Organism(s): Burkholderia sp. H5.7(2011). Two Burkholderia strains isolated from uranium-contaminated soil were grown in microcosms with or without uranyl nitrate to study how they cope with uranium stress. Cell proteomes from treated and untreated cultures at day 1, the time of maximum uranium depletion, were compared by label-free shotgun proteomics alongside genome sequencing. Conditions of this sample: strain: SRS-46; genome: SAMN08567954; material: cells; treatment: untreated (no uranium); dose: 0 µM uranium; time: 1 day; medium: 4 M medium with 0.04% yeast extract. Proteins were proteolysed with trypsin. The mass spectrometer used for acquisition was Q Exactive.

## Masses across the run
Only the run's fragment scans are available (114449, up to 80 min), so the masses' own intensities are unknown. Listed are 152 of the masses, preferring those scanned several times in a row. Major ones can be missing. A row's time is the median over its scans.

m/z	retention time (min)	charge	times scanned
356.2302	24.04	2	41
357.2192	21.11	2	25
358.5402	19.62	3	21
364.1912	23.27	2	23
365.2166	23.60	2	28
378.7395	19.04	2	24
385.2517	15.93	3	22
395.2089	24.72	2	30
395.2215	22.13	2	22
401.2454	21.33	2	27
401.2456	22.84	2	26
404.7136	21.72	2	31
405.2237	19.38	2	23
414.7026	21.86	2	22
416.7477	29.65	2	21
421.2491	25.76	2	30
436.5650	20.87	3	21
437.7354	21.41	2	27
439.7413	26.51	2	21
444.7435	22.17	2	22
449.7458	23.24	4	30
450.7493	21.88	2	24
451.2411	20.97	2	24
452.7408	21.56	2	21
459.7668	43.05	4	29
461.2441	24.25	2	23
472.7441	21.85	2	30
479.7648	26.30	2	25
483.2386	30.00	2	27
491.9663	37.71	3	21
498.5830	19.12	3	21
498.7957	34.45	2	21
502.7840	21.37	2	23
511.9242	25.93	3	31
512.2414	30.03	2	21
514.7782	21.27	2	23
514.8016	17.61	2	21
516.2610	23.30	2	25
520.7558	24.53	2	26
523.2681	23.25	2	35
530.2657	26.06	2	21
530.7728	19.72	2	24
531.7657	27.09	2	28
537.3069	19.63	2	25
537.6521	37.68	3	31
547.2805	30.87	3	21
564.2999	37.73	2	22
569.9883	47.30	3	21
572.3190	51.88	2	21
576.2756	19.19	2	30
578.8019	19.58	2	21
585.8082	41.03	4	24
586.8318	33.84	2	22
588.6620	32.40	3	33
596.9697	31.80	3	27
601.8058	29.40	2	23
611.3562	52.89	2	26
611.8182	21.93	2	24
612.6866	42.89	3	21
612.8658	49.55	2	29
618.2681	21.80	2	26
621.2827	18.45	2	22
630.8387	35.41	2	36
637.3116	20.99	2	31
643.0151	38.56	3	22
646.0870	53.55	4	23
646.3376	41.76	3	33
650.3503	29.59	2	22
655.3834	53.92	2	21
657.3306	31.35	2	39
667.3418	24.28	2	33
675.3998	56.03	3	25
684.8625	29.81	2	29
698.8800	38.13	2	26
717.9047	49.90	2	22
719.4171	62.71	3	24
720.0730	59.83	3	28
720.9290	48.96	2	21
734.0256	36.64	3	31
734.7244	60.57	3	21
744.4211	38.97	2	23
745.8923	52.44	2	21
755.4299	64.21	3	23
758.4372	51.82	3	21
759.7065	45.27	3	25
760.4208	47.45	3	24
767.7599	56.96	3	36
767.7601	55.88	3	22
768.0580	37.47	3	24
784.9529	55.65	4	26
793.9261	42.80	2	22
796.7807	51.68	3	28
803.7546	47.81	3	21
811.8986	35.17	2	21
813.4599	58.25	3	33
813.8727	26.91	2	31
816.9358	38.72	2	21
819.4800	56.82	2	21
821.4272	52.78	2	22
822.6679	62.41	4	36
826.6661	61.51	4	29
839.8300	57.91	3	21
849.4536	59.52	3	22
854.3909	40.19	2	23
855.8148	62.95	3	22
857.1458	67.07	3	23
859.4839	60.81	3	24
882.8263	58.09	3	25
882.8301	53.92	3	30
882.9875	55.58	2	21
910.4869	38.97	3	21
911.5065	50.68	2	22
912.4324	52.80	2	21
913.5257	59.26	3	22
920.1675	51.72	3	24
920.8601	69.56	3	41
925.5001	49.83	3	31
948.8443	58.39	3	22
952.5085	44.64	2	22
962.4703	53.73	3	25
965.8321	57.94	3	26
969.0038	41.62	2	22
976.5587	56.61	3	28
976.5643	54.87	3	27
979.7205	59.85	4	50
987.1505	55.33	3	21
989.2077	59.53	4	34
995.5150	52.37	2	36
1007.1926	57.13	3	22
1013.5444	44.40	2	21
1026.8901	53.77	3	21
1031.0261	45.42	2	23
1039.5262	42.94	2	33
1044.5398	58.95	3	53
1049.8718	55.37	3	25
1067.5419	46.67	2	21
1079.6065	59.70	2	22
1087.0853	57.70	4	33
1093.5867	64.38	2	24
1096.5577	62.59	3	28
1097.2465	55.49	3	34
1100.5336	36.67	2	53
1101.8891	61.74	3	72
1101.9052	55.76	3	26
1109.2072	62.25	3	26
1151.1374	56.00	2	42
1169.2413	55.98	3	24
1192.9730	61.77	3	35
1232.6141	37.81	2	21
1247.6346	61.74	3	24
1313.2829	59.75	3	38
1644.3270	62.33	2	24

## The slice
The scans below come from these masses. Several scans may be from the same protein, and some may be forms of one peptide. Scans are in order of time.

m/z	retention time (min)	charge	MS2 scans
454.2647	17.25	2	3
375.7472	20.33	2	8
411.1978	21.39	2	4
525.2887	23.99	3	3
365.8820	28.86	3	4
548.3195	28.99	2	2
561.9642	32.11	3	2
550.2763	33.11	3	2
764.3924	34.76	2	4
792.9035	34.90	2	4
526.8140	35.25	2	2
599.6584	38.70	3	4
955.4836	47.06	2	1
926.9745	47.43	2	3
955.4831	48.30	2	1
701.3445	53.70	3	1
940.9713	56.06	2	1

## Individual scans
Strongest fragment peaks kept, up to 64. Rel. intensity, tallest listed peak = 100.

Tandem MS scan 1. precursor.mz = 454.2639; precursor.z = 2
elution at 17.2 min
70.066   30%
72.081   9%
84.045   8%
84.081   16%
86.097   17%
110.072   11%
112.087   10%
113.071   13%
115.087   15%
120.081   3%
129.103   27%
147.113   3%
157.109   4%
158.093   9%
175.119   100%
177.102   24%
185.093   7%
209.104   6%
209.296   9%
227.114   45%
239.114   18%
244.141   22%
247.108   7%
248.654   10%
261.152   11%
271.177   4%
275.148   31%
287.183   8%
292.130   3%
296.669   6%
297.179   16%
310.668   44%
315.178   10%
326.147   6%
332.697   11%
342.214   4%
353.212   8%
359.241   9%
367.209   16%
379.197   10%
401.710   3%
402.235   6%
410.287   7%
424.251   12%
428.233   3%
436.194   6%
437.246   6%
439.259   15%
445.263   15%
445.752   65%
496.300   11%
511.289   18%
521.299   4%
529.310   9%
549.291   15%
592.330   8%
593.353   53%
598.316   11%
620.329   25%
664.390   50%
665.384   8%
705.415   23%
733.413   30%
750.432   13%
Ranked matches:
1. RSPAHAIR (confidence 90%)
From: Proline iminopeptidase (C5615_07840, A0A2S8IZL6, Burkholderia cepacia)
Annotated peaks: y1 175.119, y3 359.241, y4 496.300, y4²⁺ 248.654, y6 664.390, y6²⁺ 332.697, b2 244.141, b5 549.291, b5²⁺ 275.148, b6 620.329, b6²⁺ 310.668, b7 733.413, b7²⁺ 367.209, y1-H2O 157.109, y1-NH3 158.093, y2-NH3 271.177, y3-NH3 342.214, b2-NH3 227.114, a5 521.299, a6 592.330, a7 705.415, precursor-H2O²⁺ 445.263, precursor-NH3²⁺ 445.752, int. SP 185.093, int. AH 209.104, imm P 70.066, imm L/I 86.097, imm H 110.072, imm R-NH3 112.087

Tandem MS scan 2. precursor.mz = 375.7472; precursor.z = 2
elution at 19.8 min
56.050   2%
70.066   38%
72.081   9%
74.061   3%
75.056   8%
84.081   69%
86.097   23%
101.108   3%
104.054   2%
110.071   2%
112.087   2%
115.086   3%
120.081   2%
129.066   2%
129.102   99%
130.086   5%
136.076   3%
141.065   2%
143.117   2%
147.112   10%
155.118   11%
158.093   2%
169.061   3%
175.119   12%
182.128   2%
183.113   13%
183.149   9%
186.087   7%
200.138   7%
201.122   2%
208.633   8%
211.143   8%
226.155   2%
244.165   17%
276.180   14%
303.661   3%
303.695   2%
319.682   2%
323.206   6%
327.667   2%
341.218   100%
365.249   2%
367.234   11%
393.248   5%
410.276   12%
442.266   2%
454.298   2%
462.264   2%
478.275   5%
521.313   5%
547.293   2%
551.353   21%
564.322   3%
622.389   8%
Ranked matches:
1. KAPLPPK (confidence 99%)
From: a variant or close relative of H-NS histone (WJ35_10545, A0A1B4LE54, Burkholderia ubonensis)
Annotated peaks: y1 147.112, y2 244.165, y3 341.218, y4 454.298, y5 551.353, y5²⁺ 276.180, y6 622.389, b2 200.138, b4 410.276, y1-H2O 129.102, y1-NH3 130.086, y2-H2O 226.155, y3-H2O 323.206, b2-H2O 182.128, b2-NH3 183.113, b4-NH3 393.248, a1 101.108, precursor-NH3²⁺ 367.234, int. PL-CO 183.149, int. PL 211.143, imm P 70.066, imm K-NH3 84.081, imm L/I 86.097

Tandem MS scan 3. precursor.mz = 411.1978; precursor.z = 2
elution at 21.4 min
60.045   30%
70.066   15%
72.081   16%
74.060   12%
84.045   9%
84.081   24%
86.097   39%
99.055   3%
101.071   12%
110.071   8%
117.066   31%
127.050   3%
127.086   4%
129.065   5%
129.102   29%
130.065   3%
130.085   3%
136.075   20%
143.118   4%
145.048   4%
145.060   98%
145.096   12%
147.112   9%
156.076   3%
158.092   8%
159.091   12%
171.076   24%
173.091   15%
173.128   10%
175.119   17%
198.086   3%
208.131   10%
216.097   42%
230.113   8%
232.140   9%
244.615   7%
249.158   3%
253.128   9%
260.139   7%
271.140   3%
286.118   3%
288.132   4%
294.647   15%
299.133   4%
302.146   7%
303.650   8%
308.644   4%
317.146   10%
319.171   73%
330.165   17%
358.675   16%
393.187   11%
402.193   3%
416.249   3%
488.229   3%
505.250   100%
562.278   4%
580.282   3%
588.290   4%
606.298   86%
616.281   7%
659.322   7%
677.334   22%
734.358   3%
Ranked matches:
1. SGATWSGR (confidence 99%)
From: H-NS histone (WJ35_10545, A0A1B4LE54, Burkholderia ubonensis)
Annotated peaks: y1 175.119, y2 232.140, y3 319.171, y4 505.250, y4²⁺ 253.128, y5 606.298, y5²⁺ 303.650, y6 677.334, y7 734.358, b2 145.060, b3 216.097, b4 317.146, y1-NH3 158.092, y3-NH3 302.146, y4-NH3 488.229, y4-NH3²⁺ 244.615, y5-H2O 588.290, y5-H2O²⁺ 294.647, y6-H2O 659.322, y6-H2O²⁺ 330.165, y7-H2O²⁺ 358.675, b2-H2O 127.050, b3-H2O 198.086, b4-H2O 299.133, a1 60.045, a2 117.066, precursor-H2O²⁺ 402.193, int. GA-CO 101.071, int. GA 129.065, int. AT-CO 145.096, int. AT 173.091, int. GAT 230.113, int. TW-CO 260.139, int. TW 288.132, imm T 74.060, imm W 159.091

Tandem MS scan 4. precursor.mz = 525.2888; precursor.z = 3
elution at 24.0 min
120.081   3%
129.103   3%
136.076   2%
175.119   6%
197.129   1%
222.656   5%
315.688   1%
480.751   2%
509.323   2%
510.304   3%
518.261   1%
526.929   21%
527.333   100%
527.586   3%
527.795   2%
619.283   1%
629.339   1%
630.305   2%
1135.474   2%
Ranked matches: no reliable match

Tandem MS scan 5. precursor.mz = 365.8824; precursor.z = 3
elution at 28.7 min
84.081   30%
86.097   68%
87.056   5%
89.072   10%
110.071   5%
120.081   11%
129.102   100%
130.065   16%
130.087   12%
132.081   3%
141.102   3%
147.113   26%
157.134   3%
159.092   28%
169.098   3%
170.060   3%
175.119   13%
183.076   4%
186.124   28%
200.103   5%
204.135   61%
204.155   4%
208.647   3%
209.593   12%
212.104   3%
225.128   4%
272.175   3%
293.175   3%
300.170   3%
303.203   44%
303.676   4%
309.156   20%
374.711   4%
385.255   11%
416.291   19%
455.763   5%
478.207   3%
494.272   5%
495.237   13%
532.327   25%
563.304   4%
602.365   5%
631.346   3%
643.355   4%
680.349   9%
Ranked matches:
1. GKPPNWIVGK (confidence 99%)
From: H-NS histone (WJ35_10545, A0A1B4LE54, Burkholderia ubonensis)
Annotated peaks: y1 147.113, y2 204.135, y3 303.203, y4 416.291, y4²⁺ 208.647, y5 602.365, y8²⁺ 455.763, b2 186.124, b5 494.272, b6 680.349, y1-H2O 129.102, y1-NH3 130.087, y5-NH3²⁺ 293.175, b2-NH3 169.098, int. PN 212.104, int. WI-CO 272.175, int. WI 300.170, int. PPN 309.156, int. PPNW 495.237, imm K-NH3 84.081, imm L/I 86.097, imm N 87.056, imm W 159.092

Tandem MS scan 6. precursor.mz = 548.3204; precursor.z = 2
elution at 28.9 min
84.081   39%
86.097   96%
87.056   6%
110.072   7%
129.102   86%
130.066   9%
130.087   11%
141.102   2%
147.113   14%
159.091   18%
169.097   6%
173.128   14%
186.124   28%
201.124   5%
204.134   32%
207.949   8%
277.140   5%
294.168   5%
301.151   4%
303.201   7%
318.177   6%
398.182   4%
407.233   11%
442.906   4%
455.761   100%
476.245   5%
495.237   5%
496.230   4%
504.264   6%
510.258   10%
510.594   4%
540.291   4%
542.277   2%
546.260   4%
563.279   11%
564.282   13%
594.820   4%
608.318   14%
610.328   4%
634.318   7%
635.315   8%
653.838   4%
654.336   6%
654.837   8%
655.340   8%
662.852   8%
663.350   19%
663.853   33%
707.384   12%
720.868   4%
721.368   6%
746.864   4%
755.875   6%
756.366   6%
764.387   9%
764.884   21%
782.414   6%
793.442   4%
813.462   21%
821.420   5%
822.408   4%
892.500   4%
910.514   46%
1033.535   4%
The same neutral mass as scan 5, in a different charge state and at about the same time. Shared peaks include scan 5's b2, y1, y2, y3 and y8²⁺.
Ranked matches:
1. GKPPNWIVGK (confidence 99%)
From: H-NS histone (WJ35_10545, A0A1B4LE54, Burkholderia ubonensis)
Annotated peaks: y1 147.113, y2 204.134, y3 303.201, y7 813.462, y7²⁺ 407.233, y8 910.514, y8²⁺ 455.761, b2 186.124, b7 793.442, b8 892.500, y1-H2O 129.102, y1-NH3 130.087, b2-NH3 169.097, int. PNW 398.182, int. PPNW 495.237, int. PPNWI 608.318, int. PPNWIV 707.384, imm K-NH3 84.081, imm L/I 86.097, imm N 87.056, imm W 159.091

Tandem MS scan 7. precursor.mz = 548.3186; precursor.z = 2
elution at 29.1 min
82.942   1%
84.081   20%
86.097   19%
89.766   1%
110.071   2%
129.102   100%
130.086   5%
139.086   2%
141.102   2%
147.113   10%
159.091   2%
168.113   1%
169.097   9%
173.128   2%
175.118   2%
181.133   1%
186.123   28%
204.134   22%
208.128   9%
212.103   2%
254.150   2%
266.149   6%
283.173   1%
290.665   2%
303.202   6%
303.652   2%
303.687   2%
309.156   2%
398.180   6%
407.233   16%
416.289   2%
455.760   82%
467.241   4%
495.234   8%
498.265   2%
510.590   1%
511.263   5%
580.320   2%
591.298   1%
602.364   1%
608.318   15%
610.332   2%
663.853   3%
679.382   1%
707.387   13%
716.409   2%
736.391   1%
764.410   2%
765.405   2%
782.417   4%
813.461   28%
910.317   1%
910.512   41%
Same neutral mass as scan 5, at another charge and at about the same time. Recurring here: scan 5's b2, y1, y2, y3, y4, y5 and y8²⁺.
Ranked matches:
1. GKPPNWIVGK (confidence 99%)
From: H-NS histone (WJ35_10545, A0A1B4LE54, Burkholderia ubonensis)
Annotated peaks: y1 147.113, y2 204.134, y3 303.202, y4 416.289, y5 602.364, y6 716.409, y7 813.461, y7²⁺ 407.233, y8 910.512, y8²⁺ 455.760, b2 186.123, b3 283.173, y1-H2O 129.102, y1-NH3 130.086, b2-H2O 168.113, b2-NH3 169.097, b3-NH3 266.149, int. PN 212.103, int. PPN 309.156, int. PNW 398.180, int. PPNW 495.234, int. PNWI 511.263, int. PPNWI 608.318, int. PNWIV 610.332, int. PPNWIV 707.387, imm K-NH3 84.081, imm L/I 86.097, imm W 159.091

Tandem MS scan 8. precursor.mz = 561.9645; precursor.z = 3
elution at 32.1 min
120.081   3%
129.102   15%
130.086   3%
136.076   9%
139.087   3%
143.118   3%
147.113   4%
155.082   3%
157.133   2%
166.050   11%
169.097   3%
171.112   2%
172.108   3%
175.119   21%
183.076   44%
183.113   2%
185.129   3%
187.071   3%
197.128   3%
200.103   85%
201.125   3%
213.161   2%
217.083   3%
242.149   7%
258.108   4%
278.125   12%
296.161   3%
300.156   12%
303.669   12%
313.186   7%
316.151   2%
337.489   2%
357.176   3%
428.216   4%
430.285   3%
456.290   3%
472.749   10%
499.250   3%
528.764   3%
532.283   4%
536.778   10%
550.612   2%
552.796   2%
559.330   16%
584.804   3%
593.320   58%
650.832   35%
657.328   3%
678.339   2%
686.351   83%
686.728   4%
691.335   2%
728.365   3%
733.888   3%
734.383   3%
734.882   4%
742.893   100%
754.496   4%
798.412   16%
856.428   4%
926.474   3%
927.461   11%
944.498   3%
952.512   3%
Ranked matches:
1. AQIADLQAQADEVRR (confidence 99%)
From: H-NS histone (WJ35_10545, A0A1B4LE54, Burkholderia ubonensis)
Annotated peaks: y1 175.119, y3 430.285, y4 559.330, y8 944.498, y8²⁺ 472.749, y9²⁺ 536.778, y10²⁺ 593.320, y11²⁺ 650.832, y12²⁺ 686.351, y13²⁺ 742.893, b2 200.103, b3 313.186, b5 499.250, y5-NH3 657.328, y6-NH3 728.365, y7-NH3 856.428, y8-H2O 926.474, y8-NH3 927.461, y10-NH3²⁺ 584.804, y13-H2O²⁺ 733.888, y13-NH3²⁺ 734.383, y14-NH3²⁺ 798.412, b2-NH3 183.076, b3-NH3 296.161, a2 172.108, int. IA-CO 157.133, int. IA 185.129, int. AD 187.071, int. QI 242.149, int. IAD 300.156, int. DLQ 357.176, int. QIAD 428.216, y13-NH3²⁺ isotope 734.882

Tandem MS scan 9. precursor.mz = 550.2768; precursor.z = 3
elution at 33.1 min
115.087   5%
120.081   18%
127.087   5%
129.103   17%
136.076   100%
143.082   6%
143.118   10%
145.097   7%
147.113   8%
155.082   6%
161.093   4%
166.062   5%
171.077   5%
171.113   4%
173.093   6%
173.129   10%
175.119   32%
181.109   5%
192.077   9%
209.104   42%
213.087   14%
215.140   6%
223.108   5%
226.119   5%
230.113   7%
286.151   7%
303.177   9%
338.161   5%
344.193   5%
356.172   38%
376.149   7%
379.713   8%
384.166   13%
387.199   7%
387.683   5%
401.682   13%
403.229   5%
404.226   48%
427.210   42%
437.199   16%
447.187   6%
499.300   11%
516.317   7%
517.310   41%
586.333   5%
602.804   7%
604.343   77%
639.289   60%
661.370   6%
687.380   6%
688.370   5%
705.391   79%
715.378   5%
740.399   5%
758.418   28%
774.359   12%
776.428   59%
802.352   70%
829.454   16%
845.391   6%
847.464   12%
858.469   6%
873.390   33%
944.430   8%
Ranked matches:
1. AHFAPDYAATSLTQR (confidence 99%)
From: Glutathione S-transferase-like protein (yfcF_1, A0AAE8T184, Burkholderia cepacia)
Annotated peaks: y1 175.119, y2 303.177, y3 404.226, y4 517.310, y5 604.343, y6 705.391, y7 776.428, y8 847.464, b2 209.104, b3 356.172, b4 427.210, b6 639.289, b7 802.352, b7²⁺ 401.682, b8 873.390, b8²⁺ 437.199, b9 944.430, y2-NH3 286.151, y3-NH3 387.199, y4-H2O 499.300, y5-H2O 586.333, y6-H2O 687.380, y6-NH3 688.370, y6-H2O²⁺ 344.193, y7-H2O 758.418, y7-H2O²⁺ 379.713, y8-H2O 829.454, y11-H2O²⁺ 602.804, b3-H2O 338.161, a2 181.109, a7 774.359, a8 845.391, int. AA-CO 115.087, int. AA 143.082, int. AT-CO 145.097, int. AT-H2O 155.082, int. AT 173.093, int. PD 213.087, int. LT 215.140, int. TQ 230.113, int. PDY 376.149, int. APDY 447.187, imm F 120.081, imm Y 136.076

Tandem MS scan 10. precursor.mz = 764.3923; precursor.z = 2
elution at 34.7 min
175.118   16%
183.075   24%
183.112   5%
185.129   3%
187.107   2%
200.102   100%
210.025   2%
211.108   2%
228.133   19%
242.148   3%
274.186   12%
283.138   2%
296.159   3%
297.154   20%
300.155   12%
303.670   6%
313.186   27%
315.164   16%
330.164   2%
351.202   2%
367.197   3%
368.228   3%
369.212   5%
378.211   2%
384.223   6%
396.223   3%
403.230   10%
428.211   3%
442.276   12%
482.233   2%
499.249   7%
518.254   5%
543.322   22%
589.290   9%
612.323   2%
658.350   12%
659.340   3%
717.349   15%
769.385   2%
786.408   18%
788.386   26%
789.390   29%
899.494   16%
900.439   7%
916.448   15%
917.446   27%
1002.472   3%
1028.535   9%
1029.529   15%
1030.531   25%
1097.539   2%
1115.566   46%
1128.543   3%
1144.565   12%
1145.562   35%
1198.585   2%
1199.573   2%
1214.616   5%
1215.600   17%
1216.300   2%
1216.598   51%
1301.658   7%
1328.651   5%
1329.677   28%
Compared with scan 8, the neutral mass is about 156.10 Da lighter. Shared peaks include that scan's b2, b3, b5 and y1. Shifted by that mass: scan 8's y3 to 274.186 (y2 here), y4 to 403.230 (y3 here), y8 to 788.386 (y7 here).
Ranked matches:
1. AQIADLQAQADEVR (confidence 99%)
From: H-NS histone (WJ35_10545, A0A1B4LE54, Burkholderia ubonensis)
Annotated peaks: y1 175.118, y2 274.186, y3 403.230, y4 518.254, y5 589.290, y6 717.349, y7 788.386, y8 916.448, y9 1029.529, y11 1215.600, b2 200.102, b3 313.186, b4 384.223, b5 499.249, b2-NH3 183.075, b3-NH3 296.159, b4-NH3 367.197, int. IA 185.129, int. QI 242.148, int. IAD 300.155, int. QIAD 428.211
Probably co-isolated: LNSVSELQDTPAVR, charge 2, m/z 764.90; its peaks: b2 228.133, b3 315.164, y4 442.276, y5 543.322, y6 658.350, y7 786.408, y8 899.494, y9 1028.535, y10 1115.566, y12 1301.658

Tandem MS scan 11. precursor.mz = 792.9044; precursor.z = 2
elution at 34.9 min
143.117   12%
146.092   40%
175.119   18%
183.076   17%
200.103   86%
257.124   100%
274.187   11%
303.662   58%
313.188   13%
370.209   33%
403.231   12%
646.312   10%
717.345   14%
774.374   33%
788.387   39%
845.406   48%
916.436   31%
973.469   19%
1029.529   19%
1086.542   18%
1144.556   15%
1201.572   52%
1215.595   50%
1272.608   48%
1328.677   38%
Relative to scan 10, the neutral mass is about 57.02 Da heavier. Shared peaks include that scan's b2, b3, y1, y2 and y3. Shifted by that mass: that scan's y5 to 646.312, y6 to 774.374, y7 to 845.406, y8 to 973.469, y9 to 1086.542.
Ranked matches:
1. AQIADLQAQAD[Carbamidomethyl]EVR (confidence 60%)
2. AQIADLQAQADE[Carbamidomethyl]VR (confidence 5%)
3. something unlisted (confidence 35%)
From: H-NS histone (WJ35_10545, A0A1B4LE54, Burkholderia ubonensis), if the peptide is right
Annotated peaks (first sequence): y1 175.119, y2 274.187, y3 403.231, y5 646.312, y6 774.374, y7 845.406, y8 973.469, y9 1086.542, y10 1201.572, y11 1272.608, b2 200.103, b3 313.188, b2-NH3 183.076

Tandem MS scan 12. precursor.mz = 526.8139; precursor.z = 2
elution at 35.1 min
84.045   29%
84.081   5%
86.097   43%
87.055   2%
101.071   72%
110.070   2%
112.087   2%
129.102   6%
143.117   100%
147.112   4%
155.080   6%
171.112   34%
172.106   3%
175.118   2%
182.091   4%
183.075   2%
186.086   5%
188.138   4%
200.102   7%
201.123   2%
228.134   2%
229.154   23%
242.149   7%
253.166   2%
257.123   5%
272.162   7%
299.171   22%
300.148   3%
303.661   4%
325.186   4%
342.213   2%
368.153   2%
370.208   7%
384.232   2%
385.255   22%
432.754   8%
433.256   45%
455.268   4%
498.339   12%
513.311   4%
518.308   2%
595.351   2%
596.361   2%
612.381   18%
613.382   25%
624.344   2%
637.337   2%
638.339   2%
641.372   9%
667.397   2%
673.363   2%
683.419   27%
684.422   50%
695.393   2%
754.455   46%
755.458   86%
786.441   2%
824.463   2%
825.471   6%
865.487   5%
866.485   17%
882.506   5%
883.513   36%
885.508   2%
Ranked matches:
1. GLQAANIRPL (confidence 99%)
From: Cold shock-like protein CspA (BGV66_21030, A0A105B569, Burkholderia ubonensis)
Annotated peaks: y2 229.154, y3 385.255, y4 498.339, y5 612.381, y6 683.419, y6²⁺ 342.213, y7 754.455, y8 882.506, b2 171.112, b3 299.171, b4 370.208, y5-NH3 595.351, y8-NH3 865.487, a2 143.117, int. QA-CO 172.106, int. AN 186.086, int. QA 200.102, int. NI 228.134, int. LQ 242.149, int. AAN 257.123, int. NIR 384.232, int. ANIR 455.268, imm Q-NH3 84.045, imm L/I 86.097, imm N 87.055, imm Q 101.071, imm R-NH3 112.087

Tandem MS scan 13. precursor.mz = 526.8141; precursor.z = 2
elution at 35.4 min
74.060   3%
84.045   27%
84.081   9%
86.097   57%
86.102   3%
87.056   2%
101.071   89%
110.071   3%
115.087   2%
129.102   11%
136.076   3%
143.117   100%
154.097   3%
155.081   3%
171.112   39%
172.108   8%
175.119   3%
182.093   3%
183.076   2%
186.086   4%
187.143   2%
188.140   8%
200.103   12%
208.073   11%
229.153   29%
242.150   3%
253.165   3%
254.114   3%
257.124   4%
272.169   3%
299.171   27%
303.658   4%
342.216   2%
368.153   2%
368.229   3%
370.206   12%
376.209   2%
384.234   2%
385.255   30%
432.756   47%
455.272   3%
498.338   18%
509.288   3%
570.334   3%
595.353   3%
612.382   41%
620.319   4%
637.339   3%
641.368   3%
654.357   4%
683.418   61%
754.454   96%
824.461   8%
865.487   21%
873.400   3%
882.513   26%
The same precursor as scan 12 and at about the same time. Recurring here: scan 12's y2, y3, y4, y5, y6, y6²⁺, y7 and y8.
Ranked matches:
1. GLQAANIRPL (confidence 99%)
From: Cold shock-like protein CspA (BGV66_21030, A0A105B569, Burkholderia ubonensis)
Annotated peaks: y2 229.153, y3 385.255, y4 498.338, y5 612.382, y6 683.418, y6²⁺ 342.216, y7 754.454, y8 882.513, b2 171.112, b3 299.171, b4 370.206, y3-NH3 368.229, y5-NH3 595.353, y8-NH3 865.487, a2 143.117, int. QA-CO 172.108, int. AN 186.086, int. QA 200.103, int. LQ 242.150, int. AAN 257.124, int. NIR 384.234, int. ANIR 455.272, imm Q-NH3 84.045, imm L/I 86.097, imm N 87.056, imm Q 101.071

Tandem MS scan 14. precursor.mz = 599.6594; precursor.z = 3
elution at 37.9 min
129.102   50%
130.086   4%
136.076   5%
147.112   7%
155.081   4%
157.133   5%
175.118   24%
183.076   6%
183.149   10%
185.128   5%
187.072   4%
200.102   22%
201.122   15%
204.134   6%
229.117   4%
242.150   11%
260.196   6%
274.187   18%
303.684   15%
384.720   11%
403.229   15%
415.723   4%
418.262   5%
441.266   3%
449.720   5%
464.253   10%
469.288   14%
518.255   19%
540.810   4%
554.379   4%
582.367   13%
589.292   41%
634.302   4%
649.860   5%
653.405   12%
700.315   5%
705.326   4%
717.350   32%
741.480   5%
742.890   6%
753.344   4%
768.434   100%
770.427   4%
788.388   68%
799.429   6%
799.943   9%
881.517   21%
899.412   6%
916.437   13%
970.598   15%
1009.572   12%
Relative to scan 10, this peptide measures about 269.19 Da heavier. The peaks in common include scan 10's y1, y2, y3, y4, y5, y6, y7 and y8. Moved by the same mass: that scan's b3 to 582.367 (b5 here), b4 to 653.405 (b6 here), b5 to 768.434 (b7 here).
Ranked matches:
1. [Formyl]-LKAQIADLQAQADEVR (confidence 70%)
2. something unlisted (confidence 30%)
From: H-NS histone (WJ35_10545, A0A1B4LE54, Burkholderia ubonensis), if the peptide is right
Annotated peaks: y1 175.118, y2 274.187, y3 403.229, y4 518.255, y5 589.292, y6 717.350, y7 788.388, y8 916.437, b5 582.367, b6 653.405, b7 768.434, b7²⁺ 384.720, b8 881.517, b8²⁺ 441.266, b9 1009.572, b10²⁺ 540.810, y6-NH3 700.315, y8-NH3 899.412, y8-H2O²⁺ 449.720, int. IA-CO 157.133, int. IA 185.128, int. AD 187.072, int. AQ 200.102, int. DL-CO 201.122, int. DL 229.117, int. QI 242.150

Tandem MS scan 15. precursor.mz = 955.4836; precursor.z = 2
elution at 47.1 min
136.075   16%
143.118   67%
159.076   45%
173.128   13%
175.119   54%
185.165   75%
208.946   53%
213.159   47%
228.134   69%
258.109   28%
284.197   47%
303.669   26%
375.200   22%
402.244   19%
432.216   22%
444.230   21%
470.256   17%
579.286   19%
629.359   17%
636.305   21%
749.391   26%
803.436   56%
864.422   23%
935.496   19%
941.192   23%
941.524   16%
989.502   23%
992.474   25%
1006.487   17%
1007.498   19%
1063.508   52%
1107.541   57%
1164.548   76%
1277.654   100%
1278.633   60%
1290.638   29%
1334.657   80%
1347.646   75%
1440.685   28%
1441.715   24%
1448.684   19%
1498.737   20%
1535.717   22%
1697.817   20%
Ranked matches:
1. VIAEYGLTAQDLGFAE[Carbamidomethyl]R (confidence 70%)
2. something unlisted (confidence 30%)
From: H-NS histone (WJ35_10545, A0A1B4LE54, Burkholderia ubonensis), if the peptide is right
Annotated peaks: y1 175.119, y3 432.216, y4 579.286, y5 636.305, y6 749.391, y7 864.422, y8 992.474, y9 1063.508, y10 1164.548, y11 1277.654, y12 1334.657, y15 1697.817, b2 213.159, b3 284.197, a2 185.165, int. AE[Carbamidomethyl] 258.109, imm Y 136.075

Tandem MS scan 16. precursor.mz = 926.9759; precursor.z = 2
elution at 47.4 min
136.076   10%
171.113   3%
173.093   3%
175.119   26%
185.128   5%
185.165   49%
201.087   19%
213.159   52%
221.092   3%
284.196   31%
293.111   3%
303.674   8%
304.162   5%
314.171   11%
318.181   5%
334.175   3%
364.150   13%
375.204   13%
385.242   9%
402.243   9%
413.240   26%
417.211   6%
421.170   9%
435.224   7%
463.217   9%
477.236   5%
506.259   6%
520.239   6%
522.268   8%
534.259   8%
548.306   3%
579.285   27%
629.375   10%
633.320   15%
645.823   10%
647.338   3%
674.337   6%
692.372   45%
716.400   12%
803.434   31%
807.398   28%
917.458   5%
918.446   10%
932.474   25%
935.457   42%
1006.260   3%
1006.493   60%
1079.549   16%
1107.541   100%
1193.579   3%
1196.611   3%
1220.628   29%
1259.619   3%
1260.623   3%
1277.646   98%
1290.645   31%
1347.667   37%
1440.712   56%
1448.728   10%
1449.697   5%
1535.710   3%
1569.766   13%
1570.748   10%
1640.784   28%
Ranked matches:
1. VIAEYGLTAQDLGFAER (confidence 99%)
From: H-NS histone (WJ35_10545, A0A1B4LE54, Burkholderia ubonensis)
Annotated peaks: y1 175.119, y2 304.162, y4 522.268, y5 579.285, y6 692.372, y7 807.398, y8 935.457, y9 1006.493, y10 1107.541, y11 1220.628, y12 1277.646, y13 1440.712, y14 1569.766, y15 1640.784, b2 213.159, b3 284.196, b4 413.240, b6 633.320, y12-NH3 1260.623, a2 185.165, a4 385.242, int. TA 173.093, int. IA 185.128, int. AE 201.087, int. YG 221.092, int. EY 293.111, int. IAE 314.171, int. YGL 334.175, int. AEY 364.150, int. AEYG 421.170, int. YGLT 435.224, int. EYGL 463.217, int. IAEY 477.236, imm Y 136.076
Probably co-isolated: IGFSTGPNFESSGGIQVR, charge 2, m/z 926.97; its peaks: b2 171.113, b3 318.181, y3 402.243, b5 506.259, y6 629.375, y7 716.400, y8 803.434, y9 932.474, y10 1079.549, y12 1290.645, y13 1347.667

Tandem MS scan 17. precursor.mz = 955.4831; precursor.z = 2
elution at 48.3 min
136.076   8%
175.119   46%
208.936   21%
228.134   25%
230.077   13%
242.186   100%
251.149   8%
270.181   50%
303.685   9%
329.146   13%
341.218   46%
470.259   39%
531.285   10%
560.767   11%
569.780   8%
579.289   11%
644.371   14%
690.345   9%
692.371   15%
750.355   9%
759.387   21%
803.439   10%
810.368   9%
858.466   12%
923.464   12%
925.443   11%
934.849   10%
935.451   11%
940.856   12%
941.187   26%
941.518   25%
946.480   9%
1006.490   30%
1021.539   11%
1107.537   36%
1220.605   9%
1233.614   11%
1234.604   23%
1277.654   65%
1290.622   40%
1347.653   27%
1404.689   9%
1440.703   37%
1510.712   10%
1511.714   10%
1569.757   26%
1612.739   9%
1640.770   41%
Compared with scan 16, the neutral mass is about 57.01 Da heavier. Recurring here: that scan's y8, y9, y10, y11, y12, y13, y14 and y15. Shifted by that mass: that scan's b2 to 270.181, b3 to 341.218, b4 to 470.259, b6 to 690.345.
Ranked matches:
1. [Carbamidomethyl]-VIAEYGLTAQDLGFAER (confidence 70%)
2. something unlisted (confidence 30%)
From: H-NS histone (WJ35_10545, A0A1B4LE54, Burkholderia ubonensis), if the peptide is right
Annotated peaks: y1 175.119, y5 579.289, y6 692.371, y8 935.451, y9 1006.490, y10 1107.537, y11 1220.605, y12 1277.654, y13 1440.703, y14 1569.757, y15 1640.770, b2 270.181, b3 341.218, b4 470.259, b6 690.345, b7 803.439, a2 242.186, precursor-H2O²⁺ 946.480, imm Y 136.076

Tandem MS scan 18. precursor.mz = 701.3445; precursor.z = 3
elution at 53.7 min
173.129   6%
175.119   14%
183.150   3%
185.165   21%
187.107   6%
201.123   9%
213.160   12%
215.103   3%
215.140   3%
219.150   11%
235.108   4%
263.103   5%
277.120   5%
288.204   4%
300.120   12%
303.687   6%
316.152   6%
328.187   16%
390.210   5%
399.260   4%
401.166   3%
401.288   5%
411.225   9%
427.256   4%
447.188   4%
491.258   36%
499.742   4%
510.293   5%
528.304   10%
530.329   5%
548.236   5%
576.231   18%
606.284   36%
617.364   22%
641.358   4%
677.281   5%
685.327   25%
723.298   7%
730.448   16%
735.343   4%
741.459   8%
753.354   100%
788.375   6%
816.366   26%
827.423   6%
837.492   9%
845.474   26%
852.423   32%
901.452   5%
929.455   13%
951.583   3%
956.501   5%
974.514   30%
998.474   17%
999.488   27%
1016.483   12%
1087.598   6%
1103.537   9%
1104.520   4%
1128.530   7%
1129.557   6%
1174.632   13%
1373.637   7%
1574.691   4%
Ranked matches:
1. LVDVTP[Oxidation]ADFEFVFDTNTR (confidence 85%)
2. something unlisted (confidence 15%)
From: Short chain dehydrogenase family protein (DM43_3342, A0AA88Z411, Burkholderia cepacia)
Annotated peaks: y1 175.119, y3 390.210, y4 491.258, y5 606.284, y6 753.354, y7 852.423, y8 999.488, y9 1128.530, b2 213.160, b3 328.187, b4 427.256, b5 528.304, b6 641.358, b8 827.423, b10 1103.537, y6-H2O 735.343, b5-H2O 510.293, a2 185.165, a4 399.260, int. VT-CO 173.129, int. VD-CO 187.107, int. VT 201.123, int. VD 215.103, int. DF-CO 235.108, int. DF 263.103, int. FE 277.120, int. P[Oxidation]AD 300.120, int. DVT 316.152, int. TP[Oxidation]AD 401.166, int. P[Oxidation]ADF 447.188, int. P[Oxidation]ADFE 576.231, int. P[Oxidation]ADFEF 723.298

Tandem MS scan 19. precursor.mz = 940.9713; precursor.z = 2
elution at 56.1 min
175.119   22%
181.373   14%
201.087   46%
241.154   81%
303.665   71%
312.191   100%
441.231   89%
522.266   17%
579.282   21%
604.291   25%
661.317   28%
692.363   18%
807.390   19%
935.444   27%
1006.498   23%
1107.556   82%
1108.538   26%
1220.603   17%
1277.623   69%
Relative to scan 16, the neutral mass is about 27.99 Da heavier. Shared peaks include scan 16's y5, y6, y7, y8, y9, y10, y11 and y12. Shifted by that mass: that scan's b2 to 241.154, b3 to 312.191, b4 to 441.231, b6 to 661.317.
Ranked matches:
1. [Formyl]-VIAEYGLTAQDLGFAER (confidence 90%)
From: H-NS histone (WJ35_10545, A0A1B4LE54, Burkholderia ubonensis)
Annotated peaks: y1 175.119, y4 522.266, y5 579.282, y6 692.363, y7 807.390, y8 935.444, y9 1006.498, y10 1107.556, y11 1220.603, y12 1277.623, b2 241.154, b3 312.191, b4 441.231, b5 604.291, b6 661.317, int. AE 201.087

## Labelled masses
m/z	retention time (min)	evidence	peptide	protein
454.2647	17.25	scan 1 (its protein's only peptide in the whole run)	RSPAHAIR	Proline iminopeptidase (A0A2S8IZL6) (rests on one peptide)
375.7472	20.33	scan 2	KAPLPPK	a variant or close relative of H-NS histone (A0A1B4LE54)
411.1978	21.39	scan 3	SGATWSGR	H-NS histone (A0A1B4LE54)
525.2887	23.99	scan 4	unknown	-
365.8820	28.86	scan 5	GKPPNWIVGK	H-NS histone (A0A1B4LE54)
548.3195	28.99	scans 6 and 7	GKPPNWIVGK	H-NS histone (A0A1B4LE54)
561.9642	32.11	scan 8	AQIADLQAQADEVRR	H-NS histone (A0A1B4LE54)
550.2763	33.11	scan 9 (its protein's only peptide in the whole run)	AHFAPDYAATSLTQR	Glutathione S-transferase-like protein (A0AAE8T184) (rests on one peptide)
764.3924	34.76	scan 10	AQIADLQAQADEVR	H-NS histone (A0A1B4LE54)
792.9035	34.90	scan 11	AQIADLQAQAD[Carbamidomethyl]EVR (uncertain)	H-NS histone (A0A1B4LE54), if the peptide is right
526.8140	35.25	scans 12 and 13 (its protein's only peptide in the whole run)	GLQAANIRPL	Cold shock-like protein CspA (A0A105B569) (rests on one peptide)
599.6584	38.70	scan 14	[Formyl]-LKAQIADLQAQADEVR (uncertain)	H-NS histone (A0A1B4LE54), if the peptide is right
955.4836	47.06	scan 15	VIAEYGLTAQDLGFAE[Carbamidomethyl]R (uncertain)	H-NS histone (A0A1B4LE54), if the peptide is right
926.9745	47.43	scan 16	VIAEYGLTAQDLGFAER	H-NS histone (A0A1B4LE54)
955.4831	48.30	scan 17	[Carbamidomethyl]-VIAEYGLTAQDLGFAER (uncertain)	H-NS histone (A0A1B4LE54), if the peptide is right
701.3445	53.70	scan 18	LVDVTP[Oxidation]ADFEFVFDTNTR	Short chain dehydrogenase family protein (A0AA88Z411)
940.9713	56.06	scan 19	[Formyl]-VIAEYGLTAQDLGFAER	H-NS histone (A0A1B4LE54)

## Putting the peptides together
- Scans 2, 3, 5, 6, 7, 8, 10, 16 and 19: 6 peptides of H-NS histone (WJ35_10545, A0A1B4LE54, Burkholderia ubonensis) or of its close relatives. Scans 11, 14, 15 and 17 may belong here too.